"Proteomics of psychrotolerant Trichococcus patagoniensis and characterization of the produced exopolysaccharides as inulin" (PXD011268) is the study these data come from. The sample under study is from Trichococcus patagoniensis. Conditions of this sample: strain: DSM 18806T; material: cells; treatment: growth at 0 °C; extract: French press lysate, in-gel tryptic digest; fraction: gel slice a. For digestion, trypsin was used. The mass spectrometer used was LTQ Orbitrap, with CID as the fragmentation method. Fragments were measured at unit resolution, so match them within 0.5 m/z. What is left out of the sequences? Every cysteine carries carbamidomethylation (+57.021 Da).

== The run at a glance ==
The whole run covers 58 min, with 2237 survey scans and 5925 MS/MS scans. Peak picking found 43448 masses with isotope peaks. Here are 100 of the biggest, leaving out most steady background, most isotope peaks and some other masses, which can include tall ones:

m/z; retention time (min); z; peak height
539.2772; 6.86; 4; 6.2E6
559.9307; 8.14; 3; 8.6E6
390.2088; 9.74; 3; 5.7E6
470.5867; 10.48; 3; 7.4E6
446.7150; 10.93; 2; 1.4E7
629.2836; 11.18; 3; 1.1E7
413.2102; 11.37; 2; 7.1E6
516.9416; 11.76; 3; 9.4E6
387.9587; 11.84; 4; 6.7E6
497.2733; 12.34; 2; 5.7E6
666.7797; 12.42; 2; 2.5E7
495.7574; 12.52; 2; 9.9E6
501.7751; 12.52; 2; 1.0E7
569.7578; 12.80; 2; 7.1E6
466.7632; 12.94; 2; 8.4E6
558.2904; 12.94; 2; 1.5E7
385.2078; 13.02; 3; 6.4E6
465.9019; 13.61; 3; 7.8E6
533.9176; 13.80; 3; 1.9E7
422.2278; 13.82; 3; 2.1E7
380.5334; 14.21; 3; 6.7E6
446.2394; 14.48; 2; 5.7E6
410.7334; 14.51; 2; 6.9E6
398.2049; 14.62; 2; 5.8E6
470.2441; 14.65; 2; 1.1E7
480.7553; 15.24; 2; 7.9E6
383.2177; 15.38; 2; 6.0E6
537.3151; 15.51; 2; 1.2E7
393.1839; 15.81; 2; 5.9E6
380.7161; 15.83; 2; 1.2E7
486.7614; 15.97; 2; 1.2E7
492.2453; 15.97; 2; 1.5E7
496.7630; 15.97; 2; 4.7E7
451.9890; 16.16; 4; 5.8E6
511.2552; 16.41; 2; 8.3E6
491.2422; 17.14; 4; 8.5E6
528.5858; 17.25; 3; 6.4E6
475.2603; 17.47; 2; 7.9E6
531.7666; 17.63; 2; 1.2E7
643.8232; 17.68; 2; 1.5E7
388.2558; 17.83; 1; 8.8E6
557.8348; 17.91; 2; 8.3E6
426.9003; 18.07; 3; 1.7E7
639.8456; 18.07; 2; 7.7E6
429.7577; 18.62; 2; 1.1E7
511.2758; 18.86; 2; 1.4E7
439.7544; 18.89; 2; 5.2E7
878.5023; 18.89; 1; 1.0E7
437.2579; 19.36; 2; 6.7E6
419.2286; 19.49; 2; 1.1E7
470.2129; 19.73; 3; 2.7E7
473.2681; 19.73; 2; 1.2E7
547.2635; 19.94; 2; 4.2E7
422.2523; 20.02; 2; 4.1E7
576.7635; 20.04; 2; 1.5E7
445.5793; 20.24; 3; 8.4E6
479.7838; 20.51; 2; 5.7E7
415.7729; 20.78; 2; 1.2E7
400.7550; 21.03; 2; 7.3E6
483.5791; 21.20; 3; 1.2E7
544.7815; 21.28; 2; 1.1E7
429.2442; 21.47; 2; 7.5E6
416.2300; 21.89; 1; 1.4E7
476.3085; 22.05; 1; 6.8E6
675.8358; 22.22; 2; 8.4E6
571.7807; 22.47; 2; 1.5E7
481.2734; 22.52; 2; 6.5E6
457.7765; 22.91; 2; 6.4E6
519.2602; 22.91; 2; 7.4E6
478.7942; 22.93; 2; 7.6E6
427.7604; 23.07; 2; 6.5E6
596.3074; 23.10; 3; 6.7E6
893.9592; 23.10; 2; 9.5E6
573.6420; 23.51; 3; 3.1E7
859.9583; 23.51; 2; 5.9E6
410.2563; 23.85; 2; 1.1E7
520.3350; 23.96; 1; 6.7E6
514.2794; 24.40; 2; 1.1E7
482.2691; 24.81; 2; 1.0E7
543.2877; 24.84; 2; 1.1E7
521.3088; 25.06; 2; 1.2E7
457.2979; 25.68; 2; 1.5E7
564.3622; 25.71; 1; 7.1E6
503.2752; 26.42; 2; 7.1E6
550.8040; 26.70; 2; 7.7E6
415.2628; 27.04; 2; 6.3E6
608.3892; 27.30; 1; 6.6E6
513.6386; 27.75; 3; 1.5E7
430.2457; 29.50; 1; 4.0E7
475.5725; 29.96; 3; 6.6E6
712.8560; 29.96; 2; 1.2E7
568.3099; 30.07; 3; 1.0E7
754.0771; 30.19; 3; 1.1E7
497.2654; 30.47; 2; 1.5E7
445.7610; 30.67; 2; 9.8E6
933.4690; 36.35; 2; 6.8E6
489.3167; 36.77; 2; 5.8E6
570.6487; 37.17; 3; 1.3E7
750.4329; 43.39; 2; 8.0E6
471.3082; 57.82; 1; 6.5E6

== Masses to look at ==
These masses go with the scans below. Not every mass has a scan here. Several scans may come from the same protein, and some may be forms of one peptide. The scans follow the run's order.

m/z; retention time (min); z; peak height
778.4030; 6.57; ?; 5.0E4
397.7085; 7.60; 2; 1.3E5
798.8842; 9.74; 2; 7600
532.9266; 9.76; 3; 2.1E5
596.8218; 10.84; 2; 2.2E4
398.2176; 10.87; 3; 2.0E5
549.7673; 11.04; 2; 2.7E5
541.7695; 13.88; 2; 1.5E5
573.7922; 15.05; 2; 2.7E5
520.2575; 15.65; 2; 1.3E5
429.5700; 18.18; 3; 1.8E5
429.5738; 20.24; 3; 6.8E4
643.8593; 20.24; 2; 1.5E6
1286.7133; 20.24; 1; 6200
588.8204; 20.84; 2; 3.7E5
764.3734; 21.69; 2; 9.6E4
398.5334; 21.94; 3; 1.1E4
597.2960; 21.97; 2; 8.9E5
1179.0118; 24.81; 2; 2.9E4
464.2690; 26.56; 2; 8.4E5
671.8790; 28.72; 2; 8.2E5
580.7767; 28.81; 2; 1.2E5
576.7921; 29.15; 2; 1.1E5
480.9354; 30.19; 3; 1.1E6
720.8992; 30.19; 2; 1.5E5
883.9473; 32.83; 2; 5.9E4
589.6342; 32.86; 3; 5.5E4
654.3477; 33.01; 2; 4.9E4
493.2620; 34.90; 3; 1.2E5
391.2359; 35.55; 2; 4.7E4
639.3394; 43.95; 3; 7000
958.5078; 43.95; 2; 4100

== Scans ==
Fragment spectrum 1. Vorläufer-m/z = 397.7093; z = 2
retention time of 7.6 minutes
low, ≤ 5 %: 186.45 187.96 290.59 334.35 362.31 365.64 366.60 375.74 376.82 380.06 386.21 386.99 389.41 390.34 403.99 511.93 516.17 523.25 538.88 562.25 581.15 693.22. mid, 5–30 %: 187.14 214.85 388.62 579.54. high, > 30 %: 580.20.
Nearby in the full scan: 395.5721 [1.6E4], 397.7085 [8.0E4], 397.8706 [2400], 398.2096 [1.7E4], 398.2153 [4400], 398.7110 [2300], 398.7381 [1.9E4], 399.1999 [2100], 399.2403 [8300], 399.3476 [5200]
Hits:
* TLGTQM[Oxidation]K - high
Assigned peaks: {"187.14": "a2", "214.85": "b2", "388.62": "precursor-H2O 2+", "523.25": "y4", "562.25": "y5-H2O", "580.20": "y5", "581.15": "y5 iso1"}

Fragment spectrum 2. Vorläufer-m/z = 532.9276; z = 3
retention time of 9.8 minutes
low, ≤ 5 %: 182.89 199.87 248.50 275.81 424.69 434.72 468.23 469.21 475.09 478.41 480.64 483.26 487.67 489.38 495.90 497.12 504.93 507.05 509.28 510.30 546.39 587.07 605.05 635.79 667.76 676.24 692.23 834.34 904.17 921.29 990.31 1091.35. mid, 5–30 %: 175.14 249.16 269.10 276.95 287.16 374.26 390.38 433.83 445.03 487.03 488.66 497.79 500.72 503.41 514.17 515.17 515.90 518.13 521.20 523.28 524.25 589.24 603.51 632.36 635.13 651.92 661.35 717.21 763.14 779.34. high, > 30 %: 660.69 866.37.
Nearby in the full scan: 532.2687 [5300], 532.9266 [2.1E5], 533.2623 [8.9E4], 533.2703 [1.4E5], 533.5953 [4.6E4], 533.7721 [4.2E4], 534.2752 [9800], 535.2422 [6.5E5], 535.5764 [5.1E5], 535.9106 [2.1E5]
Hits:
* YLDNEKSASAQQSR - very high
Assigned peaks: {"175.14": "y1", "276.95": "b2", "518.13": "y4", "546.39": "y10 2+", "589.24": "y5", "635.13": "b5", "651.92": "y12-H2O 2+", "660.69": "y12 2+", "676.24": "y6", "717.21": "y13 2+", "763.14": "b6", "834.34": "y8", "921.29": "b8", "1091.35": "y10"}

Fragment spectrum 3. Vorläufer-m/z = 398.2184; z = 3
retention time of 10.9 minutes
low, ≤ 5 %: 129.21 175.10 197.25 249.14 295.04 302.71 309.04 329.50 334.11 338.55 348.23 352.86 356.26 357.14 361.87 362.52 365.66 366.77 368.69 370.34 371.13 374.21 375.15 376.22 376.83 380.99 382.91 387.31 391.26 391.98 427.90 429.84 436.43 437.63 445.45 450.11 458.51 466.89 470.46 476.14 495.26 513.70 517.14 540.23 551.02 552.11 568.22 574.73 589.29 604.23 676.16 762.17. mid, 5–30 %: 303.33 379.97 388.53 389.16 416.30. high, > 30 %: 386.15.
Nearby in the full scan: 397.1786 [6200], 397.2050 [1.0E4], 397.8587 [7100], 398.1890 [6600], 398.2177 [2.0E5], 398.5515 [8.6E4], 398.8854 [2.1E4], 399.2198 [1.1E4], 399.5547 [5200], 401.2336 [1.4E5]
Hits:
* LKAEM[Oxidation]STLQR - high
Assigned peaks: {"302.71": "y5 2+", "376.22": "y6 2+", "389.16": "b7 2+", "416.30": "y3", "540.23": "y9 2+"}

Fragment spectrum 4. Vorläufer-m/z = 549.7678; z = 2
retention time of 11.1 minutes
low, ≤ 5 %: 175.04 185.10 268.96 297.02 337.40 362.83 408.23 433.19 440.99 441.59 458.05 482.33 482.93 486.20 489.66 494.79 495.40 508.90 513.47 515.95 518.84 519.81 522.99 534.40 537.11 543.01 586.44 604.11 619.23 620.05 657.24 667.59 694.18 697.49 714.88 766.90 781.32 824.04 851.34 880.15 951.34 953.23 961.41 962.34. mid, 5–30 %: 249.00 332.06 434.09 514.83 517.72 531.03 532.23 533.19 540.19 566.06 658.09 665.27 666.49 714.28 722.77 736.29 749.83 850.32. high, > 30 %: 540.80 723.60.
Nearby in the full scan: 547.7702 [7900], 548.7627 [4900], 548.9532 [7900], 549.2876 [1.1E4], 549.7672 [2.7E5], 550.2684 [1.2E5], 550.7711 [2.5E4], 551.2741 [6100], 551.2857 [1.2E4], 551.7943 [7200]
Hits:
* M[Oxidation]TNAVAYGQK - very high
Assigned peaks: {"249.00": "b2", "332.06": "y3", "434.09": "b4", "533.19": "b5", "540.80": "precursor-H2O 2+", "566.06": "y5", "604.11": "b6", "665.27": "y6", "736.29": "y7", "850.32": "y8", "851.34": "y8 iso1"}

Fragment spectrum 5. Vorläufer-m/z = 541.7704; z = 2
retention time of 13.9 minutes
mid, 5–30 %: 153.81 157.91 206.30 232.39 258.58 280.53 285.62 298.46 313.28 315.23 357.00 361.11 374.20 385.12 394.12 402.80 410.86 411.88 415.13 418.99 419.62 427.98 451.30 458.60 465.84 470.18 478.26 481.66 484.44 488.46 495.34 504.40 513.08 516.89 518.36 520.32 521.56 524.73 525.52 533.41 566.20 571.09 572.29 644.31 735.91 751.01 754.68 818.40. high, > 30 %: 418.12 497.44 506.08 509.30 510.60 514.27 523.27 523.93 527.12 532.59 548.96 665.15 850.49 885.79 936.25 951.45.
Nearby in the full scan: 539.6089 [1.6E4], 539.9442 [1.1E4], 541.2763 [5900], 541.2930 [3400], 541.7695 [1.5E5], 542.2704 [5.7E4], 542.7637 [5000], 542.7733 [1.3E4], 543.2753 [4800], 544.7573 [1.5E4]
Relative to scan 4, the neutral mass is about 15.99 Da lighter. Shared peaks include that scan's y5, y6 and y8. Shifted by that mass: that scan's b4 to 418.12.
Hits:
* MTNAVAYGQK - very high
Assigned peaks: {"418.12": "b4", "418.99": "b4 iso1", "495.34": "y4", "532.59": "precursor-H2O 2+", "566.20": "y5", "571.09": "b6-NH3", "665.15": "y6", "850.49": "y8", "936.25": "b9", "951.45": "y9"}

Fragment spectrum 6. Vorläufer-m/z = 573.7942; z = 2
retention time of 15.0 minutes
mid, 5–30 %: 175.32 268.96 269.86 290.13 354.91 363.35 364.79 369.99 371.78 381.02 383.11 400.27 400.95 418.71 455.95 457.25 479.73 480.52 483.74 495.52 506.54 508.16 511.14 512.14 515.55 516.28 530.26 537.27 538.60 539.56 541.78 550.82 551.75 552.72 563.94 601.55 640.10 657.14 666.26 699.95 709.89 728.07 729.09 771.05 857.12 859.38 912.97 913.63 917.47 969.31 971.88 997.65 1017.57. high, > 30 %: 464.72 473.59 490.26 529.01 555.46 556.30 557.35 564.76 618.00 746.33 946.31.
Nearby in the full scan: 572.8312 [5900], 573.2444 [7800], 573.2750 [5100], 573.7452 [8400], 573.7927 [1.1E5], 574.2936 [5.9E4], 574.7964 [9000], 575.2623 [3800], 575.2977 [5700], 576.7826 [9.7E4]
Hits:
* LSSIQQAEDR - very high
Assigned peaks: {"269.86": "b3-H2O", "290.13": "y2", "383.11": "b4-H2O", "400.95": "b4", "418.71": "y3", "473.59": "y8 2+", "490.26": "y4", "511.14": "b5-H2O", "512.14": "b5-NH3", "529.01": "b5", "564.76": "precursor-H2O 2+", "618.00": "y5", "640.10": "b6-NH3", "657.14": "b6", "728.07": "b7 or y6-H2O", "729.09": "y6-NH3", "746.33": "y6", "857.12": "b8", "859.38": "y7", "946.31": "y8"}

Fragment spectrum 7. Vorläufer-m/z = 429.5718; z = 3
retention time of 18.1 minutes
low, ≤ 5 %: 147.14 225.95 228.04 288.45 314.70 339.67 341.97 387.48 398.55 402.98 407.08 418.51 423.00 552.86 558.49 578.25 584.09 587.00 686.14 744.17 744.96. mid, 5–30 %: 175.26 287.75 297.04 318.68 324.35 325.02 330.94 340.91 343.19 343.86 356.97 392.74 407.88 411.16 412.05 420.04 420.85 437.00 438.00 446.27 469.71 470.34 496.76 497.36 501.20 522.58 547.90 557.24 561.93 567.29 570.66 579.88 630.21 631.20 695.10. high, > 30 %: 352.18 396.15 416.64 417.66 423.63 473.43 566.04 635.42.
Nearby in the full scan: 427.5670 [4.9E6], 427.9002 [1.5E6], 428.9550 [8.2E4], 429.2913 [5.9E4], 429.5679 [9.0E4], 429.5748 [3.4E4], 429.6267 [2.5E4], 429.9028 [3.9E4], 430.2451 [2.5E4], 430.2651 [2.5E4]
Hits:
* QNVLEEKDIAK - very high
Assigned peaks: {"147.14": "y1", "287.75": "y5 2+", "352.18": "y6 2+", "407.88": "y7-H2O 2+", "416.64": "y7 2+", "423.63": "precursor-H2O 3+", "446.27": "y4", "469.71": "b8-H2O 2+", "473.43": "y8 2+", "579.88": "y10 2+"}

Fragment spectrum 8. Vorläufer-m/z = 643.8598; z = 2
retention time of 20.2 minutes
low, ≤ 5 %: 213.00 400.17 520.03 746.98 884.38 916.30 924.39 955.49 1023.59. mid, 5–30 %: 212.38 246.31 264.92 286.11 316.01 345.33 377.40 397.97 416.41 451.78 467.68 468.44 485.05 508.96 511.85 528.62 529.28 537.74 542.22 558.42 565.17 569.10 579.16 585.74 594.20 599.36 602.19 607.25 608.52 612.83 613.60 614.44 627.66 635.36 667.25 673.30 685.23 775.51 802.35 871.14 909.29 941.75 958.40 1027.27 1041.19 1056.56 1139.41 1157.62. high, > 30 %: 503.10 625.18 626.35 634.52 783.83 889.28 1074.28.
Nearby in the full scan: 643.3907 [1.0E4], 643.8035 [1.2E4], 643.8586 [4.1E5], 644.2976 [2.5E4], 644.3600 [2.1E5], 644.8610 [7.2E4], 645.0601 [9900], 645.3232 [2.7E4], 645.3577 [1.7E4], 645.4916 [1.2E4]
Hits:
* VIGQSEAVSAVAR - very high
Assigned peaks: {"213.00": "b2", "397.97": "b4", "503.10": "y5", "528.62": "y11-H2O 2+", "537.74": "y11 2+", "594.20": "y12 2+", "602.19": "y6", "634.52": "precursor-H2O 2+", "667.25": "b7-H2O", "673.30": "y7", "685.23": "b7", "802.35": "y8", "871.14": "b9", "889.28": "y9", "924.39": "b10-H2O", "1041.19": "b11", "1074.28": "y11"}

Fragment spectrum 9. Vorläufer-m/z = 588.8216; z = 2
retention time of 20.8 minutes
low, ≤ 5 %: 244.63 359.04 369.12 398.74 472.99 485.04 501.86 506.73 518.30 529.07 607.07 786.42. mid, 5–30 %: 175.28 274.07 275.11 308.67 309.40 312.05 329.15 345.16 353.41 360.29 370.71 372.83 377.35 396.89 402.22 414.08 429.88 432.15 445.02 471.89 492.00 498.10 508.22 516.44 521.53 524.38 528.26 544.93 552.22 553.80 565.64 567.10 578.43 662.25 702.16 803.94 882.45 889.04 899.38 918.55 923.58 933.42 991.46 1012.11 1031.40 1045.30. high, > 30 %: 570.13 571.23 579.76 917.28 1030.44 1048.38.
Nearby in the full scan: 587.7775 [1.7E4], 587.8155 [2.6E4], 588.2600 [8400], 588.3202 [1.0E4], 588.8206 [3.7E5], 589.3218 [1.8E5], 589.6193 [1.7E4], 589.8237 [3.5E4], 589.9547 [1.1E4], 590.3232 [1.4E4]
Hits:
* KGTVECELLK - moderate
Assigned peaks: {"369.12": "b4-NH3", "498.10": "b5-NH3", "579.76": "precursor-H2O 2+", "662.25": "y5", "899.38": "b8-H2O", "917.28": "b8", "991.46": "y8", "1030.44": "b9", "1048.38": "y9"}

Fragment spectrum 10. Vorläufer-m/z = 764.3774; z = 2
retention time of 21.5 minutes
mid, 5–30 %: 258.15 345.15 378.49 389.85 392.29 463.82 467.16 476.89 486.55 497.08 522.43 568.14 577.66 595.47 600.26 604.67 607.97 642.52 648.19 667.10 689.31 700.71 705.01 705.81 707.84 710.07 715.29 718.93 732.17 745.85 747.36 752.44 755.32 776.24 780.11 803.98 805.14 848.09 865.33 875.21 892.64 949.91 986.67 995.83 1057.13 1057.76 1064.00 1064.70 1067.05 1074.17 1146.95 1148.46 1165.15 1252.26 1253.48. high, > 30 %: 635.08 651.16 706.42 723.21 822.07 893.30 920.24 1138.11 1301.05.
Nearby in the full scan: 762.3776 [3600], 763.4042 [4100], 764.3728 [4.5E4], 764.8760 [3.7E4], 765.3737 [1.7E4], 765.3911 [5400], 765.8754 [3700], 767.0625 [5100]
Hits:
* ILYAM[Oxidation]DVAGNTSEK - very high
Assigned peaks: {"389.85": "b3", "463.82": "y4", "607.97": "b5", "635.08": "y6", "651.16": "y12 2+", "705.01": "b6-H2O", "706.42": "y7", "707.84": "y13 2+", "723.21": "b6", "755.32": "precursor-H2O 2+", "822.07": "b7", "865.33": "a8", "875.21": "b8-H2O", "893.30": "b8", "920.24": "y9", "1067.05": "y10", "1138.11": "y11", "1148.46": "b11-NH3", "1165.15": "b11", "1252.26": "b12"}

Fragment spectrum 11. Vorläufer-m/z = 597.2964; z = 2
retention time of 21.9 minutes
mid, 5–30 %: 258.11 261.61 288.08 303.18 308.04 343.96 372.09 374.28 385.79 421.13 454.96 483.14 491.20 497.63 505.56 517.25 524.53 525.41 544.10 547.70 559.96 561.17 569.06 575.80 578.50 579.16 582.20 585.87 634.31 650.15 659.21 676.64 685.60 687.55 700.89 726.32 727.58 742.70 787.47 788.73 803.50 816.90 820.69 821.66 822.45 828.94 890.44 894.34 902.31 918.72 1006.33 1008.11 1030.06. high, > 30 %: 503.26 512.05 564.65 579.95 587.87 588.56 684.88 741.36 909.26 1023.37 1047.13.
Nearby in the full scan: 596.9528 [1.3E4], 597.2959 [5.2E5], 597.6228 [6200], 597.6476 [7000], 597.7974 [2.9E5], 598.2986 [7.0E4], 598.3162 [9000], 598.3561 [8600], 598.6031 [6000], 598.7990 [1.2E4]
Hits:
* GINSGDFEVQK - very high
Assigned peaks: {"258.11": "y2-NH3", "343.96": "a4", "372.09": "b4", "374.28": "y3", "503.26": "y4", "512.05": "y9 2+", "544.10": "b6", "587.87": "precursor-H2O 2+", "650.15": "y5", "822.45": "y7", "902.31": "b9-NH3", "909.26": "y8", "1006.33": "y9-NH3", "1023.37": "y9", "1047.13": "b10"}

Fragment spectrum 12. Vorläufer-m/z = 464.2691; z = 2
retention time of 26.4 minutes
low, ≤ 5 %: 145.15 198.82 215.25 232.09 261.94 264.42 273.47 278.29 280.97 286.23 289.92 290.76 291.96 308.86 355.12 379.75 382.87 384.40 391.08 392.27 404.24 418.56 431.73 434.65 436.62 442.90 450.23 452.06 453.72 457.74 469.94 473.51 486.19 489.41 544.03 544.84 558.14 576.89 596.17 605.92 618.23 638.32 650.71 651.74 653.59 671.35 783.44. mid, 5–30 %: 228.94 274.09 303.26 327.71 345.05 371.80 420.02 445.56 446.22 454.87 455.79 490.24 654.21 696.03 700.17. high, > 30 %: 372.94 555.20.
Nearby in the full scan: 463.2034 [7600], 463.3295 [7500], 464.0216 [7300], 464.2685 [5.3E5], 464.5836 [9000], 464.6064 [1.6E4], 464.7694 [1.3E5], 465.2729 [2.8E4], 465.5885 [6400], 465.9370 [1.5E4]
Hits:
* SGEVPILGR - high
Assigned peaks: {"232.09": "y2", "274.09": "b3", "345.05": "y3", "372.94": "b4", "452.06": "b5-H2O", "454.87": "precursor-H2O 2+", "555.20": "y5", "654.21": "y6", "783.44": "y7"}

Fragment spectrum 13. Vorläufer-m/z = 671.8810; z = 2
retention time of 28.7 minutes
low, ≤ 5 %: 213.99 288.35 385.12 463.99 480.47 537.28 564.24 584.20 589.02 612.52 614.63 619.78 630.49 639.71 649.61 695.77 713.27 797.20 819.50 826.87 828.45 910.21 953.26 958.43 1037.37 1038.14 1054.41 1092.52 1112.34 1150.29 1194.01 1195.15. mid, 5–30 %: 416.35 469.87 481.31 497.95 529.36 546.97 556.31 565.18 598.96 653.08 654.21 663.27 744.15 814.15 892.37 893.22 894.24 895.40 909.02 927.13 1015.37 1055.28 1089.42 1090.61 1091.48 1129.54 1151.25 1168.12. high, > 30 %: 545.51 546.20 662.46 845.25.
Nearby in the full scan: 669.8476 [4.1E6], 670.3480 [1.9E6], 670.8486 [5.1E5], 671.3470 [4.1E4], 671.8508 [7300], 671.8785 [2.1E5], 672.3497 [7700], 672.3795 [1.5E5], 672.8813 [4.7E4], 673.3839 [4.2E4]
Hits:
* NVNGITNTIQLR - very high
Assigned peaks: {"213.99": "b2", "385.12": "b4", "497.95": "b5", "565.18": "y10 2+", "598.96": "b6", "614.63": "y11 2+", "662.46": "precursor-H2O 2+", "713.27": "b7", "744.15": "y6", "797.20": "b8-NH3", "814.15": "b8", "845.25": "y7", "927.13": "b9", "958.43": "y8", "1015.37": "y9", "1037.37": "b10-H2O", "1055.28": "b10", "1112.34": "y10-NH3", "1129.54": "y10", "1150.29": "b11-H2O"}

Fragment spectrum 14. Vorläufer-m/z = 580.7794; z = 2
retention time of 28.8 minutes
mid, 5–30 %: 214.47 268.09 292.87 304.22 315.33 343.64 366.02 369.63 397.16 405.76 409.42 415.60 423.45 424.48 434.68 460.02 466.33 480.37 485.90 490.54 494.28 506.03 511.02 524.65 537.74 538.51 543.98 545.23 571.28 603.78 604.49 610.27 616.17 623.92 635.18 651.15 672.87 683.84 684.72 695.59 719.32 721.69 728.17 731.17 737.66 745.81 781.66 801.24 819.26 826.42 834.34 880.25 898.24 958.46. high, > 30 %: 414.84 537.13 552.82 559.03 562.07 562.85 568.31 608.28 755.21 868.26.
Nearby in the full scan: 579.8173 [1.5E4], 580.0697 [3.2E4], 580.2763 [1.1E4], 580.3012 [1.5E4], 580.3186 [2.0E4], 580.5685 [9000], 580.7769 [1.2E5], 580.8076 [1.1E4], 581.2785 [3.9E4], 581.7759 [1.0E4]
Hits:
* YELFAGTGM[Oxidation]R - low
Assigned peaks: {"292.87": "b2", "434.68": "y8 2+", "537.13": "y5", "608.28": "y6", "755.21": "y7", "868.26": "y8"}

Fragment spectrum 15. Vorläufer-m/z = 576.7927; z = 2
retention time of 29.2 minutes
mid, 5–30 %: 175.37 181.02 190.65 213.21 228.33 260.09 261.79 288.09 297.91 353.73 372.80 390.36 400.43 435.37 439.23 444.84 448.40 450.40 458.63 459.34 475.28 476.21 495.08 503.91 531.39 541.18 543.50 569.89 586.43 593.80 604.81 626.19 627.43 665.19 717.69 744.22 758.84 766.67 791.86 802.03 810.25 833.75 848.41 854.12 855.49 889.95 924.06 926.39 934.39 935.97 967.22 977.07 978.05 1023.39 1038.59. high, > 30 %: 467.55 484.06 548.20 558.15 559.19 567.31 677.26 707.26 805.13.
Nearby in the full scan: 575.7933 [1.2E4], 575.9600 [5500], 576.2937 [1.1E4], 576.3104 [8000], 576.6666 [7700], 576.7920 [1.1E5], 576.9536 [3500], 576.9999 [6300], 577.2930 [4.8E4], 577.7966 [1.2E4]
Hits:
* AFEQELM[Oxidation]IR - very high
Assigned peaks: {"288.09": "y2", "467.55": "y7 2+", "541.18": "y8 2+", "548.20": "y4", "567.31": "precursor-H2O 2+", "677.26": "y5", "934.39": "y7"}

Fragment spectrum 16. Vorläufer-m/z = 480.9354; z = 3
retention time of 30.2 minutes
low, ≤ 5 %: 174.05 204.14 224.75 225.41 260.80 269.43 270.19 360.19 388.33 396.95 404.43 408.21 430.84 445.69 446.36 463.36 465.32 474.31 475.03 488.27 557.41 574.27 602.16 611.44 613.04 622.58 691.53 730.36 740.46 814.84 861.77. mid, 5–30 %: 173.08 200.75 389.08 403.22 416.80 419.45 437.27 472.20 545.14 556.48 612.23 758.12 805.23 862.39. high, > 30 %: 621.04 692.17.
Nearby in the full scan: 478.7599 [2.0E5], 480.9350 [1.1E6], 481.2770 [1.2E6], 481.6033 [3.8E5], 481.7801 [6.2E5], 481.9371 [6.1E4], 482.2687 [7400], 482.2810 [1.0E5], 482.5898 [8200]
Hits:
* SLEYGVNHLALPK - high
Assigned peaks: {"173.08": "a2", "396.95": "y7 2+", "437.27": "y8-H2O 2+", "556.48": "y10 2+", "621.04": "y11 2+"}

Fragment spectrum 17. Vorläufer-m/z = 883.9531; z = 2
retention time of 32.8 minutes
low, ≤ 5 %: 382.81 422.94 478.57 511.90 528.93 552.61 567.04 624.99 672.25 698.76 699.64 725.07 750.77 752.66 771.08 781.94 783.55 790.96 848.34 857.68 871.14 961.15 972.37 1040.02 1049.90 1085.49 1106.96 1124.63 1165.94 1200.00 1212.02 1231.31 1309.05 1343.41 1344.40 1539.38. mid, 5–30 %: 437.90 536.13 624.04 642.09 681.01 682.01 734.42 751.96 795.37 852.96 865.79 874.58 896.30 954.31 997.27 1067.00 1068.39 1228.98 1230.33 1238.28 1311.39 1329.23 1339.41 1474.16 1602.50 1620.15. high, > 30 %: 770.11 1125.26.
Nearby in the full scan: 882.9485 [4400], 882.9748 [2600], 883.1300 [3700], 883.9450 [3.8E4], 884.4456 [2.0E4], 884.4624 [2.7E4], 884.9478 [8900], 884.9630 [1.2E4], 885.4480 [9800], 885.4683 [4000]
Hits:
* GELQTIGATTLDEYQK - very high
Assigned peaks: {"437.90": "y3", "511.90": "b5-NH3", "528.93": "b5", "567.04": "y4", "624.04": "b6-H2O", "642.09": "b6", "681.01": "b7-H2O", "682.01": "y5 or b7-NH3", "751.96": "b8-H2O", "770.11": "b8", "771.08": "b8 iso1", "871.14": "b9", "896.30": "y7", "954.31": "b10-H2O", "972.37": "b10", "997.27": "y8", "1068.39": "y9 or b11-NH3", "1085.49": "b11", "1125.26": "y10", "1238.28": "y11", "1311.39": "b13-H2O", "1329.23": "b13", "1339.41": "y12", "1602.50": "b15-H2O"}

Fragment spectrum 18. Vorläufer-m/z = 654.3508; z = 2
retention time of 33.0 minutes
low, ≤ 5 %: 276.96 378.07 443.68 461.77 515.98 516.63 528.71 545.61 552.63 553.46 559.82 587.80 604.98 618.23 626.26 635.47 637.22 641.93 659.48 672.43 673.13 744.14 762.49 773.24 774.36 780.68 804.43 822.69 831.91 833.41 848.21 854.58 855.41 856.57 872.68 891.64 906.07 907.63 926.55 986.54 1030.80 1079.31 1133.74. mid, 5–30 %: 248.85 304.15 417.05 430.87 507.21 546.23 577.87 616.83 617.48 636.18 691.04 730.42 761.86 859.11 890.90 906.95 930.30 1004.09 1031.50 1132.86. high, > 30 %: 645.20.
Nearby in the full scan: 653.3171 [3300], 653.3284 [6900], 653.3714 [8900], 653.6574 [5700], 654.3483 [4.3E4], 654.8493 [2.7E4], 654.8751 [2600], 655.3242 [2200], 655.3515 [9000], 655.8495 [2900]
Hits:
* LYTAELAEIER - very high
Assigned peaks: {"248.85": "a2", "276.96": "b2", "304.15": "y2", "378.07": "b3", "417.05": "y3", "507.21": "y9-H2O 2+", "546.23": "y4", "645.20": "precursor-H2O 2+", "673.13": "b6-H2O", "691.04": "b6", "730.42": "y6", "744.14": "b7-H2O", "930.30": "y8", "1004.09": "b9", "1031.50": "y9"}

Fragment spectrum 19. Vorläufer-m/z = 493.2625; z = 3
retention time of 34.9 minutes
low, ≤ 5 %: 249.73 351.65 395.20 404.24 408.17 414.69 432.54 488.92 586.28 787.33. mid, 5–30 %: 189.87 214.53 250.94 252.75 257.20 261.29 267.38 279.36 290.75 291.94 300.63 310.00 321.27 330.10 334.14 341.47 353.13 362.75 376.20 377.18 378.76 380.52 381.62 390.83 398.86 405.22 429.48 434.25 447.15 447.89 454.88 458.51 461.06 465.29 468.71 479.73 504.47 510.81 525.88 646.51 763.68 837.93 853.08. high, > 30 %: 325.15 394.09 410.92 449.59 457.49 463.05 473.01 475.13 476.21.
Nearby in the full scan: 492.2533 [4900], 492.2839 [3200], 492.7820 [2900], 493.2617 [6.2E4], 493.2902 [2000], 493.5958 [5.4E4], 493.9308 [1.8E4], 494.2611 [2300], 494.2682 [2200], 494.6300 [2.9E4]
Hits: unidentified

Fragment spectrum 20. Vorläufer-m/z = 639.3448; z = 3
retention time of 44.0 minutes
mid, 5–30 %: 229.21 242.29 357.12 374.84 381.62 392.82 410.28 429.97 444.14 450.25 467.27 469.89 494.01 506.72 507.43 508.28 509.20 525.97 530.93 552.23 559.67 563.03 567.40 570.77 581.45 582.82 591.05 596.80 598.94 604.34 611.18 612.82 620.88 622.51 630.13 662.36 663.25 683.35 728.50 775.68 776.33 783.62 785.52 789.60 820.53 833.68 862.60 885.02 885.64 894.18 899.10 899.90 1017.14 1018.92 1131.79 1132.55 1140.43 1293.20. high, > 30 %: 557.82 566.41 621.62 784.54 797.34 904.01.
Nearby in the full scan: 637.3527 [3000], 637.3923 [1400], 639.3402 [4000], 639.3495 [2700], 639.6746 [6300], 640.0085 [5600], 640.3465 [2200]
Hits:
* M[Oxidation]TATELLQLDPGAVLAEK - high
Assigned peaks: {"392.82": "y8 2+", "450.25": "y9 2+", "506.72": "y10 2+", "509.20": "b9 2+", "557.82": "b10-H2O 2+", "566.41": "b10 2+", "570.77": "y11 2+", "630.13": "y6", "663.25": "b6", "776.33": "b7", "784.54": "y8", "885.02": "y17 2+", "1140.43": "y11"}

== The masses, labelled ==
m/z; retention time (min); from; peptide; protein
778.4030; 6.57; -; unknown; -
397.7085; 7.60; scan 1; TLGTQM[Oxidation]K; Carbamoyl-phosphate synthase large subunit (A0A2T5IIM5)
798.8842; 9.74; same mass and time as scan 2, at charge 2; YLDNEKSASAQQSR; DNA translocase FtsK (A0A2T5ILK2)
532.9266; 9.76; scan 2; YLDNEKSASAQQSR; DNA translocase FtsK (A0A2T5ILK2)
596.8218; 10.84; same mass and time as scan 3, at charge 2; LKAEM[Oxidation]STLQR; Uncharacterized protein YhaN (A0A2T5IQX2)
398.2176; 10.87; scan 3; LKAEM[Oxidation]STLQR; Uncharacterized protein YhaN (A0A2T5IQX2)
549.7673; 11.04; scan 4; M[Oxidation]TNAVAYGQK; Vitamin B12-dependent ribonucleotide reductase (A0A2T5IJT7)
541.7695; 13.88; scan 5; MTNAVAYGQK; Vitamin B12-dependent ribonucleotide reductase (A0A2T5IJT7)
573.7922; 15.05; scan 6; LSSIQQAEDR; Carbamoyl-phosphate synthase large subunit (A0A2T5IIM5)
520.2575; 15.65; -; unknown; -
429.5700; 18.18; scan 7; QNVLEEKDIAK; site-specific DNA-methyltransferase (adenine-specific) (A0A2T5IJE4)
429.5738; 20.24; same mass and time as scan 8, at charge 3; VIGQSEAVSAVAR; ATP-dependent Clp protease ATP-binding subunit ClpC (A0A2T5IC84)
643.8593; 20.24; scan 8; VIGQSEAVSAVAR; ATP-dependent Clp protease ATP-binding subunit ClpC (A0A2T5IC84)
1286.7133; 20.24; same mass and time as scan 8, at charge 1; VIGQSEAVSAVAR; ATP-dependent Clp protease ATP-binding subunit ClpC (A0A2T5IC84)
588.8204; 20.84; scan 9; KGTVECELLK (uncertain); site-specific DNA-methyltransferase (adenine-specific) (A0A2T5IJE4), if the peptide is right
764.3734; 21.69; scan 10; ILYAM[Oxidation]DVAGNTSEK; parC
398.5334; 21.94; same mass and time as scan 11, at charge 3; GINSGDFEVQK; site-specific DNA-methyltransferase (adenine-specific) (A0A2T5IJE4)
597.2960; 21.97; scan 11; GINSGDFEVQK; site-specific DNA-methyltransferase (adenine-specific) (A0A2T5IJE4)
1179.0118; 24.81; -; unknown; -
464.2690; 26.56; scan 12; SGEVPILGR; parC
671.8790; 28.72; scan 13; NVNGITNTIQLR; site-specific DNA-methyltransferase (adenine-specific) (A0A2T5IJE4)
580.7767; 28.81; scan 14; YELFAGTGM[Oxidation]R (uncertain); DNA translocase FtsK (A0A2T5ILK2), if the peptide is right
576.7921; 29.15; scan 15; AFEQELM[Oxidation]IR; DNA helicase-2/ATP-dependent DNA helicase PcrA (A0A2T5IHK1)
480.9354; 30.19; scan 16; SLEYGVNHLALPK; Carbamoyl-phosphate synthase large subunit (A0A2T5IIM5)
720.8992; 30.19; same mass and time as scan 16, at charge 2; SLEYGVNHLALPK; Carbamoyl-phosphate synthase large subunit (A0A2T5IIM5)
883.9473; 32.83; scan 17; GELQTIGATTLDEYQK; ATP-dependent Clp protease ATP-binding subunit ClpC (A0A2T5IC84)
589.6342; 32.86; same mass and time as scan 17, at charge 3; GELQTIGATTLDEYQK; ATP-dependent Clp protease ATP-binding subunit ClpC (A0A2T5IC84)
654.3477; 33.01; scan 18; LYTAELAEIER; site-specific DNA-methyltransferase (adenine-specific) (A0A2T5IJE4)
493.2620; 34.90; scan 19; unknown; -
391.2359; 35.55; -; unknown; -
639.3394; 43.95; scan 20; M[Oxidation]TATELLQLDPGAVLAEK; Uncharacterized protein YhaN (A0A2T5IQX2)
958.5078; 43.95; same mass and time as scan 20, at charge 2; M[Oxidation]TATELLQLDPGAVLAEK; Uncharacterized protein YhaN (A0A2T5IQX2)

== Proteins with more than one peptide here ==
- Scans 1, 6 and 16: 3 peptides of Carbamoyl-phosphate synthase large subunit (C8U37_11389, A0A2T5IIM5). These scans cover residues 120-129, 371-377 and 399-411 of its 483 residues.
- Scans 3 and 20: 2 peptides of Uncharacterized protein YhaN (C8U37_10134, A0A2T5IQX2). These scans cover residues 573-590 and 747-756 of its 941 residues.
- Scans 7, 11, 13 and 18: 4 peptides of site-specific DNA-methyltransferase (adenine-specific) (C8U37_11131, A0A2T5IJE4). These scans cover residues 101-111, 437-447, 576-587 and 674-684 of its 858 residues. Scan 9 may belong here too.
- Scans 8 and 17: 2 peptides of ATP-dependent Clp protease ATP-binding subunit ClpC (C8U37_12244, A0A2T5IC84). These scans cover residues 314-329 and 517-529 of its 828 residues.
- Scans 10 and 12: 2 peptides of DNA topoisomerase 4 subunit A (parC, A0A2T5IKW7). These scans cover residues 46-59 and 728-736 of its 820 residues.